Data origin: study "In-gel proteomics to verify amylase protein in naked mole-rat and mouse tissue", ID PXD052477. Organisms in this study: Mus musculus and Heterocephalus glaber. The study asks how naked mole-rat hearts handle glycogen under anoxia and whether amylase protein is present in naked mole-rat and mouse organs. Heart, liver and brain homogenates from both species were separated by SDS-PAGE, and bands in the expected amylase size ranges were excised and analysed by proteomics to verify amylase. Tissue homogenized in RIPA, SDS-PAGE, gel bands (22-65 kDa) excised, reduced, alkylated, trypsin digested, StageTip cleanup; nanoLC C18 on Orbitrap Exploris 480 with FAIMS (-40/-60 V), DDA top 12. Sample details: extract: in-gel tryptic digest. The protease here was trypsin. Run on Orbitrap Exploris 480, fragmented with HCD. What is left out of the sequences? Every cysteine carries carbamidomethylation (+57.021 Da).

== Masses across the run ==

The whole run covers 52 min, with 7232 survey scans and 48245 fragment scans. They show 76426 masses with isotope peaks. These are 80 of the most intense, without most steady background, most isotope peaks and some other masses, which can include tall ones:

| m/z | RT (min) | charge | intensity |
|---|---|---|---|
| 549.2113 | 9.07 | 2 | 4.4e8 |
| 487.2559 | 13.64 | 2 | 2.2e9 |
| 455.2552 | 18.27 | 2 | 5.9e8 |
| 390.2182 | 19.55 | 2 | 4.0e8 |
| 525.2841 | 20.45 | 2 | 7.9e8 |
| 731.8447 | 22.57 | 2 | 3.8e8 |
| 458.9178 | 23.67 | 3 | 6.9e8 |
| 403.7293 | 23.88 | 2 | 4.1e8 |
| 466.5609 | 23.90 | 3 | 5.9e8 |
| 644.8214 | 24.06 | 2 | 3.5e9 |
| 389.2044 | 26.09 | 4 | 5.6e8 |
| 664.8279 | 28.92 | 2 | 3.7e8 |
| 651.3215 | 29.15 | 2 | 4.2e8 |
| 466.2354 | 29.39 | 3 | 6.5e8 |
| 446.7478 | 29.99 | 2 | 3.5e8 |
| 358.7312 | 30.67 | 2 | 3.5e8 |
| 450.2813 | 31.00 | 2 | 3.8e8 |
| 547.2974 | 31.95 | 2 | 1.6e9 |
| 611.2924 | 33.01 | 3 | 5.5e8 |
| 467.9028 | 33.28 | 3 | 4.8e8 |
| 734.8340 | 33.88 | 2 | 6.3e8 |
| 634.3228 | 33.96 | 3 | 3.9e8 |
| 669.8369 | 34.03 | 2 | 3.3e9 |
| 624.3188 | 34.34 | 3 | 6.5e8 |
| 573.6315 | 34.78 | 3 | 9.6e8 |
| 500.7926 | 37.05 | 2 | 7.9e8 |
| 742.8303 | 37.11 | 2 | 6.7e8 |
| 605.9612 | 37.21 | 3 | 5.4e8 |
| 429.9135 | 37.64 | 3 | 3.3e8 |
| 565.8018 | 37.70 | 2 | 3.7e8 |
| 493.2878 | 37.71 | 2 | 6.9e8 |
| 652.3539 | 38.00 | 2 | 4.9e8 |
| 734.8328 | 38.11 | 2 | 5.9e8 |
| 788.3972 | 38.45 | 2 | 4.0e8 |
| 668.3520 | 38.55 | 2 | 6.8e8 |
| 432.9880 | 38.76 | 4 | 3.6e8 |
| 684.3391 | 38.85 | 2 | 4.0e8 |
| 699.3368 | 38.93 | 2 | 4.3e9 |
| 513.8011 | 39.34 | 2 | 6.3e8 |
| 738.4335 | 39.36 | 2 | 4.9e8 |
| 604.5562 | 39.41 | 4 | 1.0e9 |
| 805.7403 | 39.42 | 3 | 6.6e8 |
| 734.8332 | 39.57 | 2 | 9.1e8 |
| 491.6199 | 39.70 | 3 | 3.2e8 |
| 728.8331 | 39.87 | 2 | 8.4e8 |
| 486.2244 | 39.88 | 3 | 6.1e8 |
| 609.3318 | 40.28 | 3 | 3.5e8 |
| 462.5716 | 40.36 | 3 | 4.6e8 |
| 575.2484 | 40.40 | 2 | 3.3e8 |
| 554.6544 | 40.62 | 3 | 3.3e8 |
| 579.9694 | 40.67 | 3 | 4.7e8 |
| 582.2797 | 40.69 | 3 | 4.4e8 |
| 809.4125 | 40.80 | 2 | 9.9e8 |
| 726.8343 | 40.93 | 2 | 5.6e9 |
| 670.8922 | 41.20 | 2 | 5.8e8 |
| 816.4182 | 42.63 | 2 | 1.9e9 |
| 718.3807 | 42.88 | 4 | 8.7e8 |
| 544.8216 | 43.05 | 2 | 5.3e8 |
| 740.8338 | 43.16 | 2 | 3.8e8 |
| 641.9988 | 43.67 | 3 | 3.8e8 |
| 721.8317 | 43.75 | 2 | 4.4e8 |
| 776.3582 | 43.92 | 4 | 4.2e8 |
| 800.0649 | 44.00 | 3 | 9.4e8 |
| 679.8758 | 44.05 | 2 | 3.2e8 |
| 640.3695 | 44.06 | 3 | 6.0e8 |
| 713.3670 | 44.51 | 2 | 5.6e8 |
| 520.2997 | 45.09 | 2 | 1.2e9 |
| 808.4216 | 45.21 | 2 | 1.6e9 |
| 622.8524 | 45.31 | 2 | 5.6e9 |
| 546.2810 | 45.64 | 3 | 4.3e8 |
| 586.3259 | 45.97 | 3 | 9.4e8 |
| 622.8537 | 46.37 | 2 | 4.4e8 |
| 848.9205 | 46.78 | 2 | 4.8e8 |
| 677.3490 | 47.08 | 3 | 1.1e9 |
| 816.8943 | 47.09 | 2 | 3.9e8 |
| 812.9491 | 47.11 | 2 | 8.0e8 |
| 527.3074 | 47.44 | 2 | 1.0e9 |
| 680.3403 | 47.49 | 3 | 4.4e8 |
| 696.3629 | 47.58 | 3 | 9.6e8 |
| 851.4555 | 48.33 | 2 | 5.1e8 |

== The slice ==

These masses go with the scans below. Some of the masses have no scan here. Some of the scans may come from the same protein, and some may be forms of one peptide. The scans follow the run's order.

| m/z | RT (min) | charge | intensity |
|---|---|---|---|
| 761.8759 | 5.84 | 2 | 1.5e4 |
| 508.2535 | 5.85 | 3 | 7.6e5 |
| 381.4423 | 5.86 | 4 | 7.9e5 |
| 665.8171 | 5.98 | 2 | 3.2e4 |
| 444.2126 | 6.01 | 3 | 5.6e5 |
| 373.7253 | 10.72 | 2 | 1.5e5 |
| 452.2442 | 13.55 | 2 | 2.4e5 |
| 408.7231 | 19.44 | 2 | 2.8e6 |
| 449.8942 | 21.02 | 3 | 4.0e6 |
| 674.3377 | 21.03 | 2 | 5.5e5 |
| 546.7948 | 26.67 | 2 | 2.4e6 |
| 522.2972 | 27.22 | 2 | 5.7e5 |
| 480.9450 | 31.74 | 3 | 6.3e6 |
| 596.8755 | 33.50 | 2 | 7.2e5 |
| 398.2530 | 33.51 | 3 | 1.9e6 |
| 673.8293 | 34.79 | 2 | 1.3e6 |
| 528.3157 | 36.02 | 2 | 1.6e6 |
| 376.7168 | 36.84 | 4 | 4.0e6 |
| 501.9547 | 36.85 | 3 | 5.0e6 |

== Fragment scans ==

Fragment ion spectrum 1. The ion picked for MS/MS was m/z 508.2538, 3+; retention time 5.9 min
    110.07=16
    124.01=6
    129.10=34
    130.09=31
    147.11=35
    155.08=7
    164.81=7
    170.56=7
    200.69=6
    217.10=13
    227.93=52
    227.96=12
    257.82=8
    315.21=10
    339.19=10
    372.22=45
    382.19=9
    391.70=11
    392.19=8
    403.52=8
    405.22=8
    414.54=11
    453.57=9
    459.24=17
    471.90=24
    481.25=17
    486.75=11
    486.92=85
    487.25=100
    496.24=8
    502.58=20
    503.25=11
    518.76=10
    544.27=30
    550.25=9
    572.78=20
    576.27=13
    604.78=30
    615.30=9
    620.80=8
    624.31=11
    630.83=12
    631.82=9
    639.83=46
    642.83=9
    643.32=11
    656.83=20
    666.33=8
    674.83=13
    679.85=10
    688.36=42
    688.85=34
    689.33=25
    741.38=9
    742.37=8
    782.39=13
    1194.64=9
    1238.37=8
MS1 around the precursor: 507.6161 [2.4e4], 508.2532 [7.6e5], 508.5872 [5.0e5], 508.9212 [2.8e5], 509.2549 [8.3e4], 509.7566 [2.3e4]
Best candidate: M(+15.99)PPRKDTGHDGPAK
Match probability: 99%
Protein: Serine/threonine-protein phosphatase (PPP3CC, A0A0P6JUV0, Heterocephalus glaber)
Fragment ions: 487.25: y5 | 486.92: precursor-CH4SO+++ | 639.83: y12++ | 372.22: y4 | 688.36: y13++ | 147.11: y1 | 129.10: y1-H2O | 130.09: y1-NH3 | 604.78: b11++ | 502.58: precursor-NH3+++ | 459.24: y13+++ | 110.07: immonium H | 576.27: b10++ | 217.10: a2 | 782.39: y8 | 630.83: y12-H2O++ | 624.31: y6 | 391.70: y8++ | 518.76: b9++ | 679.85: y13-NH3++ | 315.21: y3 | 741.38: b6 | 155.08: int. GP

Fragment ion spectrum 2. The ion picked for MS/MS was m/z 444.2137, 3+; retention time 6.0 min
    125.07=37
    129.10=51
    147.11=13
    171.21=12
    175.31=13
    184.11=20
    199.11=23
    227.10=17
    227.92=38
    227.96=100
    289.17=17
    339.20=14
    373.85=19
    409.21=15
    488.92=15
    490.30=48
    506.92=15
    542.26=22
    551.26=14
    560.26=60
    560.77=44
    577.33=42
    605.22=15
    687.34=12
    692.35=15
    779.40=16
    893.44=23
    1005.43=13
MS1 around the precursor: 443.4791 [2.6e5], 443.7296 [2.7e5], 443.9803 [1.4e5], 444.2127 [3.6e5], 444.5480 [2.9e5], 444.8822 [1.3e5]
Best candidate: NPPENSDSGTGKK
Match probability: 99%
Protein: Eukaryotic translation initiation factor 5 (Eif5, A0AAX6NU26, Heterocephalus glaber)
Fragment ions: 560.26: y11++ | 129.10: y1-H2O | 490.30: y5 | 577.33: y6 | 893.44: y9 | 184.11: a2 | 373.85: y11+++ | 289.17: y6++ | 779.40: y8 | 692.35: y7 | 551.26: y11-H2O++ | 1005.43: y10-NH3 | 147.11: y1

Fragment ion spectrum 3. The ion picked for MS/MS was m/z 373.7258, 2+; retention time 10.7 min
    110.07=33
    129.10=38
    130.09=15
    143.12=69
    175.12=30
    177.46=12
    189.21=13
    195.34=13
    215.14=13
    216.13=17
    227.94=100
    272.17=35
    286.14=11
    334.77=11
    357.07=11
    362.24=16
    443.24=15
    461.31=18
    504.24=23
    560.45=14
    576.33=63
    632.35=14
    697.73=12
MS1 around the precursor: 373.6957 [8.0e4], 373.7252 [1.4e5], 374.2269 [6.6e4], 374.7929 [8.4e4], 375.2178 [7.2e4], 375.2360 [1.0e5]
Best candidate: GIDVSKK
Match probability: 45%
Also possible: GLDVSKK - 45%
Protein: SH3 domain-containing kinase-binding protein 1 isoform X8 (Sh3kbp1, A0AAX6RUP3, Heterocephalus glaber)
Fragment ions (top candidate): 143.12: a2 | 576.33: y5 | 129.10: y1-H2O | 461.31: y4 | 362.24: y3 | 130.09: y1-NH3 | 286.14: b3

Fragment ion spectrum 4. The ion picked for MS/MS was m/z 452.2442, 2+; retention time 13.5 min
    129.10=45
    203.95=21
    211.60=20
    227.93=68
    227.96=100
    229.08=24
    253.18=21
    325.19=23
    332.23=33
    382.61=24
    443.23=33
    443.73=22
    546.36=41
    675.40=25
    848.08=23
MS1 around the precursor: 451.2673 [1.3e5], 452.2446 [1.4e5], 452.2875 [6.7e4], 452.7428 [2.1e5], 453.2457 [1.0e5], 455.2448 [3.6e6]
Best candidate: (+42.01)-GEETIGKK
Match probability: 90%
Protein: SH3 domain-containing kinase-binding protein 1 isoform X8 (Sh3kbp1, A0AAX6RUP3, Heterocephalus glaber)
Fragment ions: 129.10: y1-H2O | 546.36: y5 | 443.23: precursor-H2O++ | 332.23: y3 | 675.40: y6 | 229.08: b2 | 443.73: precursor-NH3++

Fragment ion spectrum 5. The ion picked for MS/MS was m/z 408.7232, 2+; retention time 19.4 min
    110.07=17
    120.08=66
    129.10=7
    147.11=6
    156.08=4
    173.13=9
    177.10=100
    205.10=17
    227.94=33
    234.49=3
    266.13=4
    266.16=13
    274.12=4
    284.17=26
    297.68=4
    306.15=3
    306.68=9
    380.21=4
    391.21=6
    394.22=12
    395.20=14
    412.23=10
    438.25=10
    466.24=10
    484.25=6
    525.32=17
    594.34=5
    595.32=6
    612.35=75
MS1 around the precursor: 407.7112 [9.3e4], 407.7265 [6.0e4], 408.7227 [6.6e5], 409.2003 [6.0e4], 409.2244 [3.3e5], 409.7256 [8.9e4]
Best candidate: GFSLQHK
Match probability: 99%
Protein: Serine/threonine-protein phosphatase (PPP3CC, A0A0P6JUV0, Heterocephalus glaber)
Fragment ions: 177.10: a2 | 612.35: y5 | 120.08: immonium F | 284.17: y2 | 110.07: immonium H | 205.10: b2 | 525.32: y4 | 395.20: y3-NH3 | 266.16: y2-H2O | 394.22: y3-H2O | 466.24: int. SLQH | 412.23: y3 | 306.68: y5++ | 129.10: y1-H2O | 147.11: y1 | 595.32: y5-NH3 | 594.34: y5-H2O | 380.21: y6++ | 274.12: b3-H2O | 297.68: y5-H2O++

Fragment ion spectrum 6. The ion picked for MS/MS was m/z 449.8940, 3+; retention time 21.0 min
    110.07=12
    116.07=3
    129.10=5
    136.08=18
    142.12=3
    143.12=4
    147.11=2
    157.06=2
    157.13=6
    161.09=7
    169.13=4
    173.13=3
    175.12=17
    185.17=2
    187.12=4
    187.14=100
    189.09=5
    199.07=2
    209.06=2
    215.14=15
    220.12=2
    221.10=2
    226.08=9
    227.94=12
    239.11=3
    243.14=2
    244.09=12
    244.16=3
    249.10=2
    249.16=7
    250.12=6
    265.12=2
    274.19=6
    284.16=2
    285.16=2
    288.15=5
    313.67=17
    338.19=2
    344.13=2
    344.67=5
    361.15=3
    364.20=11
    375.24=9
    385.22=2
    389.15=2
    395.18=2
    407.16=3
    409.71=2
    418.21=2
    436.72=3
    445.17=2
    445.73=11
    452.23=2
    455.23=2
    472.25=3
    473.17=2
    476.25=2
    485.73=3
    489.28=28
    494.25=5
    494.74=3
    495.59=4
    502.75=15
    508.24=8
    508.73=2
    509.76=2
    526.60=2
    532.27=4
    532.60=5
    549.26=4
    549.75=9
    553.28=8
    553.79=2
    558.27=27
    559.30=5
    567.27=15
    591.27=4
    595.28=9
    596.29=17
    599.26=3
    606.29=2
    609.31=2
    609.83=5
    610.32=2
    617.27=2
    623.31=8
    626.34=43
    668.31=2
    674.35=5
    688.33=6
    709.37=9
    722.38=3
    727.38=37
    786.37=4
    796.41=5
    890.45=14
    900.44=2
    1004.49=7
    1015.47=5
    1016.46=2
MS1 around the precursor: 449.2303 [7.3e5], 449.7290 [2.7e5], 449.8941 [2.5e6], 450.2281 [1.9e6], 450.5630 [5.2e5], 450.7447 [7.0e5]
Best candidate: TLENYTHNTVR
Match probability: 99%
Protein: Serine/threonine-protein phosphatase (PPP3CC, A0A0P6JUV0, Heterocephalus glaber)
Fragment ions: 187.14: a2 | 626.34: y5 | 727.38: y6 | 489.28: y4 | 558.27: y9-H2O++ | 136.08: immonium Y | 175.12: y1 | 313.67: y5++ | 215.14: b2 | 567.27: y9++ | 502.75: y8++ | 890.45: y7 | 244.09: int. EN | 110.07: immonium H | 445.73: y7++ | 364.20: y6++ | 375.24: y3 | 709.37: y6-H2O | 226.08: int. EN-H2O | 1004.49: y8 | 274.19: y2 | 239.11: int. TH | 407.16: int. ENY | 472.25: y4-NH3 | 436.72: y7-H2O++ | 243.14: int. LE | 389.15: int. ENY-H2O | 609.31: y5-NH3 | 265.12: int. YT | 221.10: int. TH-H2O

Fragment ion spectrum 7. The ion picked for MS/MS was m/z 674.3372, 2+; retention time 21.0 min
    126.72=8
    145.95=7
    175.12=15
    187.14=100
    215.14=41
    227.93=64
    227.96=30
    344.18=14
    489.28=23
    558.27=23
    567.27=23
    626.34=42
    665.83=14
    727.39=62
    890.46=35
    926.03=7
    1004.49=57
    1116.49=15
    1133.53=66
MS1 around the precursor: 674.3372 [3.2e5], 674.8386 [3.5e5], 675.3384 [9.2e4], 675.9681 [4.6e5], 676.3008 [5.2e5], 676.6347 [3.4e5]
Same neutral mass as scan 6, in a different charge state and at about the same time. Shared peaks include scan 6's b2, y1, y4, y5, y6, y7, y8 and y9++.
Best candidate: TLENYTHNTVR
Match probability: 99%
Protein: Serine/threonine-protein phosphatase (PPP3CC, A0A0P6JUV0, Heterocephalus glaber)
Fragment ions: 187.14: a2 | 1133.53: y9 | 727.39: y6 | 1004.49: y8 | 626.34: y5 | 215.14: b2 | 890.46: y7 | 489.28: y4 | 567.27: y9++ | 558.27: y9-H2O++ | 175.12: y1 | 665.83: precursor-NH3++ | 344.18: b3

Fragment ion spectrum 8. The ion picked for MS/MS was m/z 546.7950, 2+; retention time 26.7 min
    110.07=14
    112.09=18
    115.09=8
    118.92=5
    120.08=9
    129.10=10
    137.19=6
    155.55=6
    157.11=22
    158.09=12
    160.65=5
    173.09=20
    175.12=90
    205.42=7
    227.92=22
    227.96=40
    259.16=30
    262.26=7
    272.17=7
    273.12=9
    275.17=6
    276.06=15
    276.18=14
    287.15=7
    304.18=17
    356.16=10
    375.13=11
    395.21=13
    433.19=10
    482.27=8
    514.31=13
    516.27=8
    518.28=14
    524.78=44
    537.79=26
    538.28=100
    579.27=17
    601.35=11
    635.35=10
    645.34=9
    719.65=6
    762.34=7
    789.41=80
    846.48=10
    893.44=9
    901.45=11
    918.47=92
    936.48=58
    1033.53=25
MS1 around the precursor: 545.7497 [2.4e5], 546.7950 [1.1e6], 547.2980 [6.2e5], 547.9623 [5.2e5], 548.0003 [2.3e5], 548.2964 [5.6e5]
Best candidate: RFPLSTTDR
Match probability: 99%
Protein: Serine/threonine-protein phosphatase (PPP3CC, A0A0P6JUV0, Heterocephalus glaber)
Fragment ions: 538.28: precursor-NH3++ | 918.47: b8 | 175.12: y1 | 789.41: y7 | 936.48: y8 | 537.79: precursor-H2O++ | 157.11: y1-H2O | 112.09: immonium R-NH3 | 304.18: b2 | 579.27: y5 | 276.18: a2 | 395.21: y7++ | 514.31: b4 | 158.09: y1-NH3 | 601.35: b5 | 901.45: b8-NH3 | 120.08: immonium F | 273.12: y2-NH3 | 287.15: b2-NH3

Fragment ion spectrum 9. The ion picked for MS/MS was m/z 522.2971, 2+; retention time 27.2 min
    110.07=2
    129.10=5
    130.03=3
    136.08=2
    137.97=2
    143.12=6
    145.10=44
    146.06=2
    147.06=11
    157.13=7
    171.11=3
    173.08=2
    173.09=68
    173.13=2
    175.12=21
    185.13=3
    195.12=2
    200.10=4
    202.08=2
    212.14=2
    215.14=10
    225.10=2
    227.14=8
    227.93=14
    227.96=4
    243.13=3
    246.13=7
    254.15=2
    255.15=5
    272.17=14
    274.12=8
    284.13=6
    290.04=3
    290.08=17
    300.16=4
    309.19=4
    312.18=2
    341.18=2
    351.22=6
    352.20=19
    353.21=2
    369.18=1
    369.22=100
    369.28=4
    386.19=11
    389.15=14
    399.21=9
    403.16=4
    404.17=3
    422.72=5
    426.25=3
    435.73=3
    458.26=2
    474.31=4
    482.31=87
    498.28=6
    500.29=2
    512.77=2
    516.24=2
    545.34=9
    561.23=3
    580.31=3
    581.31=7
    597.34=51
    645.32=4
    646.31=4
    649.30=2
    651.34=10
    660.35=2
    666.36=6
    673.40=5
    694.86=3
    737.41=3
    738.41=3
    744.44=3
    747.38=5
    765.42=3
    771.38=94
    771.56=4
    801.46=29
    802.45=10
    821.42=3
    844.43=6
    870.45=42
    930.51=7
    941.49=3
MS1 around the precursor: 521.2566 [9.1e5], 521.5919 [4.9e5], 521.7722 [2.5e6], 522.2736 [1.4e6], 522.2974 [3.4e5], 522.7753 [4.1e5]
Best candidate: LEGAQASVLR
Match probability: 90%
Protein: Fibrinogen C domain-containing protein 1 (GW7_03398, G5AT59, Heterocephalus glaber)
Fragment ions: 801.46: y8 | 175.12: y1 | 215.14: a2 | 545.34: y5 | 930.51: y9 | 673.40: y6 | 474.31: y4 | 300.16: b3 | 243.13: b2 | 744.44: y7
Apparently also in the isolation window: TAICDIPPR, 2+, precursor 521.77. Ions: 173.09: b2 | 369.22: y3 | 482.31: y4 | 561.23: b5 | 597.34: y5 | 870.45: y7 | 941.49: y8

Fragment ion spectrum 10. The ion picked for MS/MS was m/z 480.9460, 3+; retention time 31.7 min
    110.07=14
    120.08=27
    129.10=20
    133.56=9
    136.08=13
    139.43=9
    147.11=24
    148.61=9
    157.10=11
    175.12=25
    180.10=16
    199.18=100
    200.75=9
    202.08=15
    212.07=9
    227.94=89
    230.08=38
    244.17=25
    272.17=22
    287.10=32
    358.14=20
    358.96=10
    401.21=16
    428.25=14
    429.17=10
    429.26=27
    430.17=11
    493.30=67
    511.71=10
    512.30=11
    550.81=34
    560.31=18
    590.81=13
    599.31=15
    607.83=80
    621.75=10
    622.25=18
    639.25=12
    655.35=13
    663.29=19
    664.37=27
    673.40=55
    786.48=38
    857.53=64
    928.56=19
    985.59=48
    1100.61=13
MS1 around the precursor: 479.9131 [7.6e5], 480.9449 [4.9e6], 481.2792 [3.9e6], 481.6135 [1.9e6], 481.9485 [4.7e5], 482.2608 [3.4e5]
Best candidate: IINDGAAILRQEK
Match probability: 99%
Protein: Serine/threonine-protein phosphatase (PPP3CC, A0A0P6JUV0, Heterocephalus glaber)
Fragment ions: 199.18: a2 | 607.83: y11++ | 493.30: y9++ | 857.53: y7 | 673.40: y5 | 985.59: y9 | 230.08: int. ND | 786.48: y6 | 550.81: y10++ | 287.10: int. NDG | 664.37: y12++ | 429.26: y7++ | 147.11: y1 | 358.14: int. NDGA | 129.10: y1-H2O | 928.56: y8 | 202.08: int. ND-CO | 599.31: y11-NH3++ | 1100.61: y10 | 655.35: b7

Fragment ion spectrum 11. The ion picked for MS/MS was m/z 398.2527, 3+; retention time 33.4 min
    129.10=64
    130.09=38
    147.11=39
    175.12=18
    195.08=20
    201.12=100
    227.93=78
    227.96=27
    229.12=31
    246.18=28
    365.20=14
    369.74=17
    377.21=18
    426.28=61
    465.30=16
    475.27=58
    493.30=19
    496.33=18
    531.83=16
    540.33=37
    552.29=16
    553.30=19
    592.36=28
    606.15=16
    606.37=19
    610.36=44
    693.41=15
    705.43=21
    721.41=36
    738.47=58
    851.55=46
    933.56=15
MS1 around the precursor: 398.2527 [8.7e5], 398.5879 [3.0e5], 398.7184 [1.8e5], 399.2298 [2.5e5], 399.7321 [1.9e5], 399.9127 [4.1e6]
Best candidate: IDILKNHLVK
Match probability: 99%
Protein: Serine/threonine-protein phosphatase (PPP3CC, A0A0P6JUV0, Heterocephalus glaber)
Fragment ions: 201.12: a2 | 129.10: y1-H2O | 426.28: y7++ | 738.47: y6 | 851.55: y7 | 610.36: y5 | 147.11: y1 | 130.09: y1-NH3 | 540.33: y9++ | 229.12: b2 | 246.18: y2 | 496.33: y4 | 369.74: y6++ | 531.83: y9-NH3++ | 365.20: int. NHL

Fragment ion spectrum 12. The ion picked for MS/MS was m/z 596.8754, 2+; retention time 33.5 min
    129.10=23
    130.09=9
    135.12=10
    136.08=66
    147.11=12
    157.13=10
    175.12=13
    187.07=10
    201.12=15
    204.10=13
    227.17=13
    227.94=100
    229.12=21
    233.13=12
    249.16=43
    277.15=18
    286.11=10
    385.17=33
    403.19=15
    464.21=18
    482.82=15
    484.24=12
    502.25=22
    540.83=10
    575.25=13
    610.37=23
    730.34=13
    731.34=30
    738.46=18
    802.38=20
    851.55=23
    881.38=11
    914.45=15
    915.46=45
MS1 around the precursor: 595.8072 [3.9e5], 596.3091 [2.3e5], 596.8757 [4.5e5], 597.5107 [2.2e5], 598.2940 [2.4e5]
The same neutral mass as scan 11, at another charge and at about the same time. Recurring here: scan 11's b2, y1, y5, y6 and y7.
Best candidate: IDILKNHLVK
Match probability: 99%
Protein: Serine/threonine-protein phosphatase (PPP3CC, A0A0P6JUV0, Heterocephalus glaber)
Fragment ions: 851.55: y7 | 610.37: y5 | 129.10: y1-H2O | 229.12: b2 | 738.46: y6 | 482.82: y8++ | 201.12: a2 | 147.11: y1 | 130.09: y1-NH3

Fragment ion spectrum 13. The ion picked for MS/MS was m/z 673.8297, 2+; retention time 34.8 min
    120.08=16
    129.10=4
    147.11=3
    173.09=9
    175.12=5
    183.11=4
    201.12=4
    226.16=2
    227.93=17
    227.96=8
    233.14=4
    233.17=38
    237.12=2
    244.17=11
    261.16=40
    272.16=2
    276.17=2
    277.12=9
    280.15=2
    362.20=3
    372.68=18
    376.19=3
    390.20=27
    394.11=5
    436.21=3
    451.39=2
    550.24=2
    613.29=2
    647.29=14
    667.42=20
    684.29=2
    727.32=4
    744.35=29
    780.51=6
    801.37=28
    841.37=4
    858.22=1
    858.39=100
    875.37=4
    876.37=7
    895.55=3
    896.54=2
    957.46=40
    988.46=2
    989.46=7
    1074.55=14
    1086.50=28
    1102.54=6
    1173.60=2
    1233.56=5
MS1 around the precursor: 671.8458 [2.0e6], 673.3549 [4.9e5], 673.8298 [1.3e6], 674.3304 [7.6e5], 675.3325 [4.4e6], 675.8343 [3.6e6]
Best candidate: LFEVGGPPNCTR
Match probability: 99%
Protein: Serine/threonine-protein phosphatase (PPP3CC, A0A0P6JUV0, Heterocephalus glaber)
Fragment ions: 858.39: y8 | 261.16: b2 | 957.46: y9 | 233.17: a2 | 744.35: y6 | 801.37: y7 | 1086.50: y10 | 390.20: b3 | 372.68: y6++ | 120.08: immonium F | 647.29: y5 | 277.12: int. FE | 1233.56: y11 | 175.12: y1 | 727.32: y6-NH3 | 362.20: a3 | 376.19: int. FEV | 550.24: y4 | 276.17: y2

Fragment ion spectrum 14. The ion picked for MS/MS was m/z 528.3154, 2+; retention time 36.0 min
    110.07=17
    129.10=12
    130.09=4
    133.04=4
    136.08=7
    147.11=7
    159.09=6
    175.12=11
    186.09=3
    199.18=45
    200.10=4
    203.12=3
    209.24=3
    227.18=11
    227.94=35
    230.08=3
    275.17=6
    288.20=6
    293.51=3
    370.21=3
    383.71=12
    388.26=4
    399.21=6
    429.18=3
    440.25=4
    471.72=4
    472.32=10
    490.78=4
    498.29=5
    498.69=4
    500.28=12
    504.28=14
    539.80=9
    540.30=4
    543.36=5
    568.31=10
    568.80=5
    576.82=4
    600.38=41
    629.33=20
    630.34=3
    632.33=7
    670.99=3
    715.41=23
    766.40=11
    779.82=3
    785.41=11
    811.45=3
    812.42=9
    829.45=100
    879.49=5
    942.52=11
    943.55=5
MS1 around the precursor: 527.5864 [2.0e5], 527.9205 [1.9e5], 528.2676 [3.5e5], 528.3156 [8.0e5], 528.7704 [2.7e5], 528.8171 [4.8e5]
Against scan 10, the neutral mass is about 385.20 Da lighter. Shifted by that mass: scan 10's y5 to 288.20 (y2 here), y7 to 472.32 (y4 here), y8 to 543.36 (y5 here), y9 to 600.38 (y6 here), y10 to 715.41 (y7 here).
Best candidate: IINDGAAILR
Match probability: 99%
Protein: Serine/threonine-protein phosphatase (PPP3CC, A0A0P6JUV0, Heterocephalus glaber)
Fragment ions: 829.45: y8 | 199.18: a2 | 600.38: y6 | 715.41: y7 | 175.12: y1 | 227.18: b2 | 472.32: y4 | 812.42: y8-NH3 | 288.20: y2 | 543.36: y5 | 200.10: int. GAA | 811.45: y8-H2O | 230.08: int. ND

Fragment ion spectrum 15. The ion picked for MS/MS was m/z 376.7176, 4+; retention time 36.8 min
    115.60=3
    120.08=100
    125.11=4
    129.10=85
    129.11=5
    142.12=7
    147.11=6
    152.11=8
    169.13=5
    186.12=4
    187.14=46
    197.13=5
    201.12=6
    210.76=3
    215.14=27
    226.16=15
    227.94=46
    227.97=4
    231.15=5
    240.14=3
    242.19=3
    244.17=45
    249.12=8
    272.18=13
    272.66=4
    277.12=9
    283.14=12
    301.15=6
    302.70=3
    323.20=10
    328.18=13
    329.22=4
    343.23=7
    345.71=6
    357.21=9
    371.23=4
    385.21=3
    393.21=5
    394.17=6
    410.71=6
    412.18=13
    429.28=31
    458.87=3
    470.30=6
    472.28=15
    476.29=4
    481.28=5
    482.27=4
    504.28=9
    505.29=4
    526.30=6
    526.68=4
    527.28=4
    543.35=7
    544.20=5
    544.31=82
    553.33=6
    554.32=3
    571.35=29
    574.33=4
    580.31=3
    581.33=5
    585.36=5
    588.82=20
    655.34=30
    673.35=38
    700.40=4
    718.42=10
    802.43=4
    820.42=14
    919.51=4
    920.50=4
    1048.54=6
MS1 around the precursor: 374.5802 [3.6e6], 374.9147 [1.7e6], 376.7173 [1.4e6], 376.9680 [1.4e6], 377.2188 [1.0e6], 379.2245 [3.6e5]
Best candidate: LTLKEVFEN(+0.98)GKPK
Match probability: 99%
Protein: Serine/threonine-protein phosphatase (PPP3CC, A0A0P6JUV0, Heterocephalus glaber)
Fragment ions: 120.08: immonium F | 129.10: y1-H2O | 544.31: y5 | 187.14: a2 | 244.17: y2 | 673.35: y6 | 429.28: y4 | 655.34: y6-H2O | 215.14: b2 | 588.82: y10++ | 472.28: int. TLKE | 226.16: y2-H2O | 820.42: y7 | 328.18: y6-H2O++ | 357.21: int. KEV | 277.12: int. FE | 504.28: int. KEVF | 249.12: int. FE-CO | 343.23: int. TLK | 301.15: int. N(+0.98)GK | 410.71: y7++ | 147.11: y1 | 470.30: int. LKEV | 1048.54: y9 | 585.36: b5 | 197.13: b2-H2O | 272.66: y5++ | 371.23: int. LKE | 186.12: int. GK | 527.28: y5-NH3 | 242.19: int. LK | 580.31: y10-NH3++

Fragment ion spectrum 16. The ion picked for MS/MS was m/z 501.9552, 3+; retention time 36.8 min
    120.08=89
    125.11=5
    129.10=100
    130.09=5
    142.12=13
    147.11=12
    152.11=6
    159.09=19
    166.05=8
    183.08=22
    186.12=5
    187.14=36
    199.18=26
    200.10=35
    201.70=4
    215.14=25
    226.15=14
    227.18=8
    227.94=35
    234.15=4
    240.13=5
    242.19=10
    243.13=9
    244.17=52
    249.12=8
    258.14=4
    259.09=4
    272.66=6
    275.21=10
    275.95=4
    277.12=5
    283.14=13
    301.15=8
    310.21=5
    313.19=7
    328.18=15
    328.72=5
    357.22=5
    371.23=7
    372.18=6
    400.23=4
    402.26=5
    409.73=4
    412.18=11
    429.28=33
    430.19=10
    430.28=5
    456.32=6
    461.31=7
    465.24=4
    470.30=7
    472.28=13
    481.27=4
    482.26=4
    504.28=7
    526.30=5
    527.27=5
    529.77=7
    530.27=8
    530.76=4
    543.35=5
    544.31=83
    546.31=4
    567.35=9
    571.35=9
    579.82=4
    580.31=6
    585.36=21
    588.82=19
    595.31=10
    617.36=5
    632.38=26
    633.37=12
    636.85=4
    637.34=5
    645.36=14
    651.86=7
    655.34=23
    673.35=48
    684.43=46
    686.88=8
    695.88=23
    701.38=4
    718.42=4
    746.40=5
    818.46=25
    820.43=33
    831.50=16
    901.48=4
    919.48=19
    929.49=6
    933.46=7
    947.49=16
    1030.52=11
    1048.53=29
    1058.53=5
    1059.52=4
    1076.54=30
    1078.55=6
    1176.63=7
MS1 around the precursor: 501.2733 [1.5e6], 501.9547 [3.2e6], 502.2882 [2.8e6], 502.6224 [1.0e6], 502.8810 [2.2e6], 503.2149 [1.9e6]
Same neutral mass as scan 15, in a different charge state and at about the same time. The peaks in common include scan 15's y2, y4, y5, y5++, y6, y7, y9 and y10++.
Best candidate: LTLKEVFEN(+0.98)GKPK
Match probability: 99%
Protein: Serine/threonine-protein phosphatase (PPP3CC, A0A0P6JUV0, Heterocephalus glaber)
Fragment ions: 129.10: y1-H2O | 120.08: immonium F | 544.31: y5 | 244.17: y2 | 673.35: y6 | 684.43: b6 | 187.14: a2 | 429.28: y4 | 820.43: y7 | 1048.53: y9 | 215.14: b2 | 695.88: y12++ | 655.34: y6-H2O | 585.36: b5 | 588.82: y10++ | 831.50: b7 | 328.18: y6-H2O++ | 645.36: y11++ | 226.15: y2-H2O | 472.28: int. TLKE | 147.11: y1 | 1030.52: y9-H2O | 430.19: int. EN(+0.98)GK | 242.19: int. LK | 567.35: b5-H2O | 301.15: int. N(+0.98)GK | 686.88: y12-H2O++ | 249.12: int. FE-CO | 1176.63: y10 | 504.28: int. KEVF | 371.23: int. LKE | 470.30: int. LKEV | 580.31: y10-NH3++ | 456.32: b4 | 272.66: y5++ | 277.12: int. FE | 357.22: int. KEV | 186.12: int. GK | 240.13: int. KE-H2O | 310.21: b3-H2O | 130.09: y1-NH3 | 1058.53: b9-NH3 | 636.85: y11-NH3++ | 901.48: y8-H2O | 258.14: int. KE | 579.82: y10-H2O++

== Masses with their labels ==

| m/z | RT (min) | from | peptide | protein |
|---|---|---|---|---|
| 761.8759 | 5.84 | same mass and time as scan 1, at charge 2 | M(+15.99)PPRKDTGHDGPAK | PPP3CC |
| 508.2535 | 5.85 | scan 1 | M(+15.99)PPRKDTGHDGPAK | PPP3CC |
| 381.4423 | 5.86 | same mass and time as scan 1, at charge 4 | M(+15.99)PPRKDTGHDGPAK | PPP3CC |
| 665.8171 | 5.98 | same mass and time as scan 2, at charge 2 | NPPENSDSGTGKK | Eif5 |
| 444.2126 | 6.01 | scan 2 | NPPENSDSGTGKK | Eif5 |
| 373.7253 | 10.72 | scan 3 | GIDVSKK (I or L uncertain) | Sh3kbp1 |
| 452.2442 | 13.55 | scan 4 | (+42.01)-GEETIGKK | Sh3kbp1 |
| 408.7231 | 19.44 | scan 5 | GFSLQHK | PPP3CC |
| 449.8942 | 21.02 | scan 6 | TLENYTHNTVR | PPP3CC |
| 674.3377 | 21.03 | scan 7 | TLENYTHNTVR | PPP3CC |
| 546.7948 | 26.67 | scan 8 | RFPLSTTDR | PPP3CC |
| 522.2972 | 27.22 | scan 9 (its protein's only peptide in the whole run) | LEGAQASVLR | Fibrinogen C domain-containing protein 1 (G5AT59) (rests on one peptide) |
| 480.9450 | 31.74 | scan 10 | IINDGAAILRQEK | PPP3CC |
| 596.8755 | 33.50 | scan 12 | IDILKNHLVK | PPP3CC |
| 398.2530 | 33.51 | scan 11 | IDILKNHLVK | PPP3CC |
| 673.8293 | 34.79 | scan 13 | LFEVGGPPNCTR | PPP3CC |
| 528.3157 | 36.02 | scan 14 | IINDGAAILR | PPP3CC |
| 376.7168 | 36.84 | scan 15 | LTLKEVFEN(+0.98)GKPK | PPP3CC |
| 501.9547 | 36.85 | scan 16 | LTLKEVFEN(+0.98)GKPK | PPP3CC |

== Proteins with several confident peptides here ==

- Scans 1, 5, 6, 7, 8, 10, 11, 12, 13, 14, 15 and 16: 9 peptides of Serine/threonine-protein phosphatase (PPP3CC, A0A0P6JUV0, Heterocephalus glaber). These scans cover residues 5-13, 26-48, 60-72, 97-108, 240-250, 454-460 and 477-490 of its 510 residues.
- Scans 3 and 4: 2 peptides of SH3 domain-containing kinase-binding protein 1 isoform X8 (Sh3kbp1, A0AAX6RUP3, Heterocephalus glaber). These scans cover residues 3-10 and 289-295 of its 428 residues.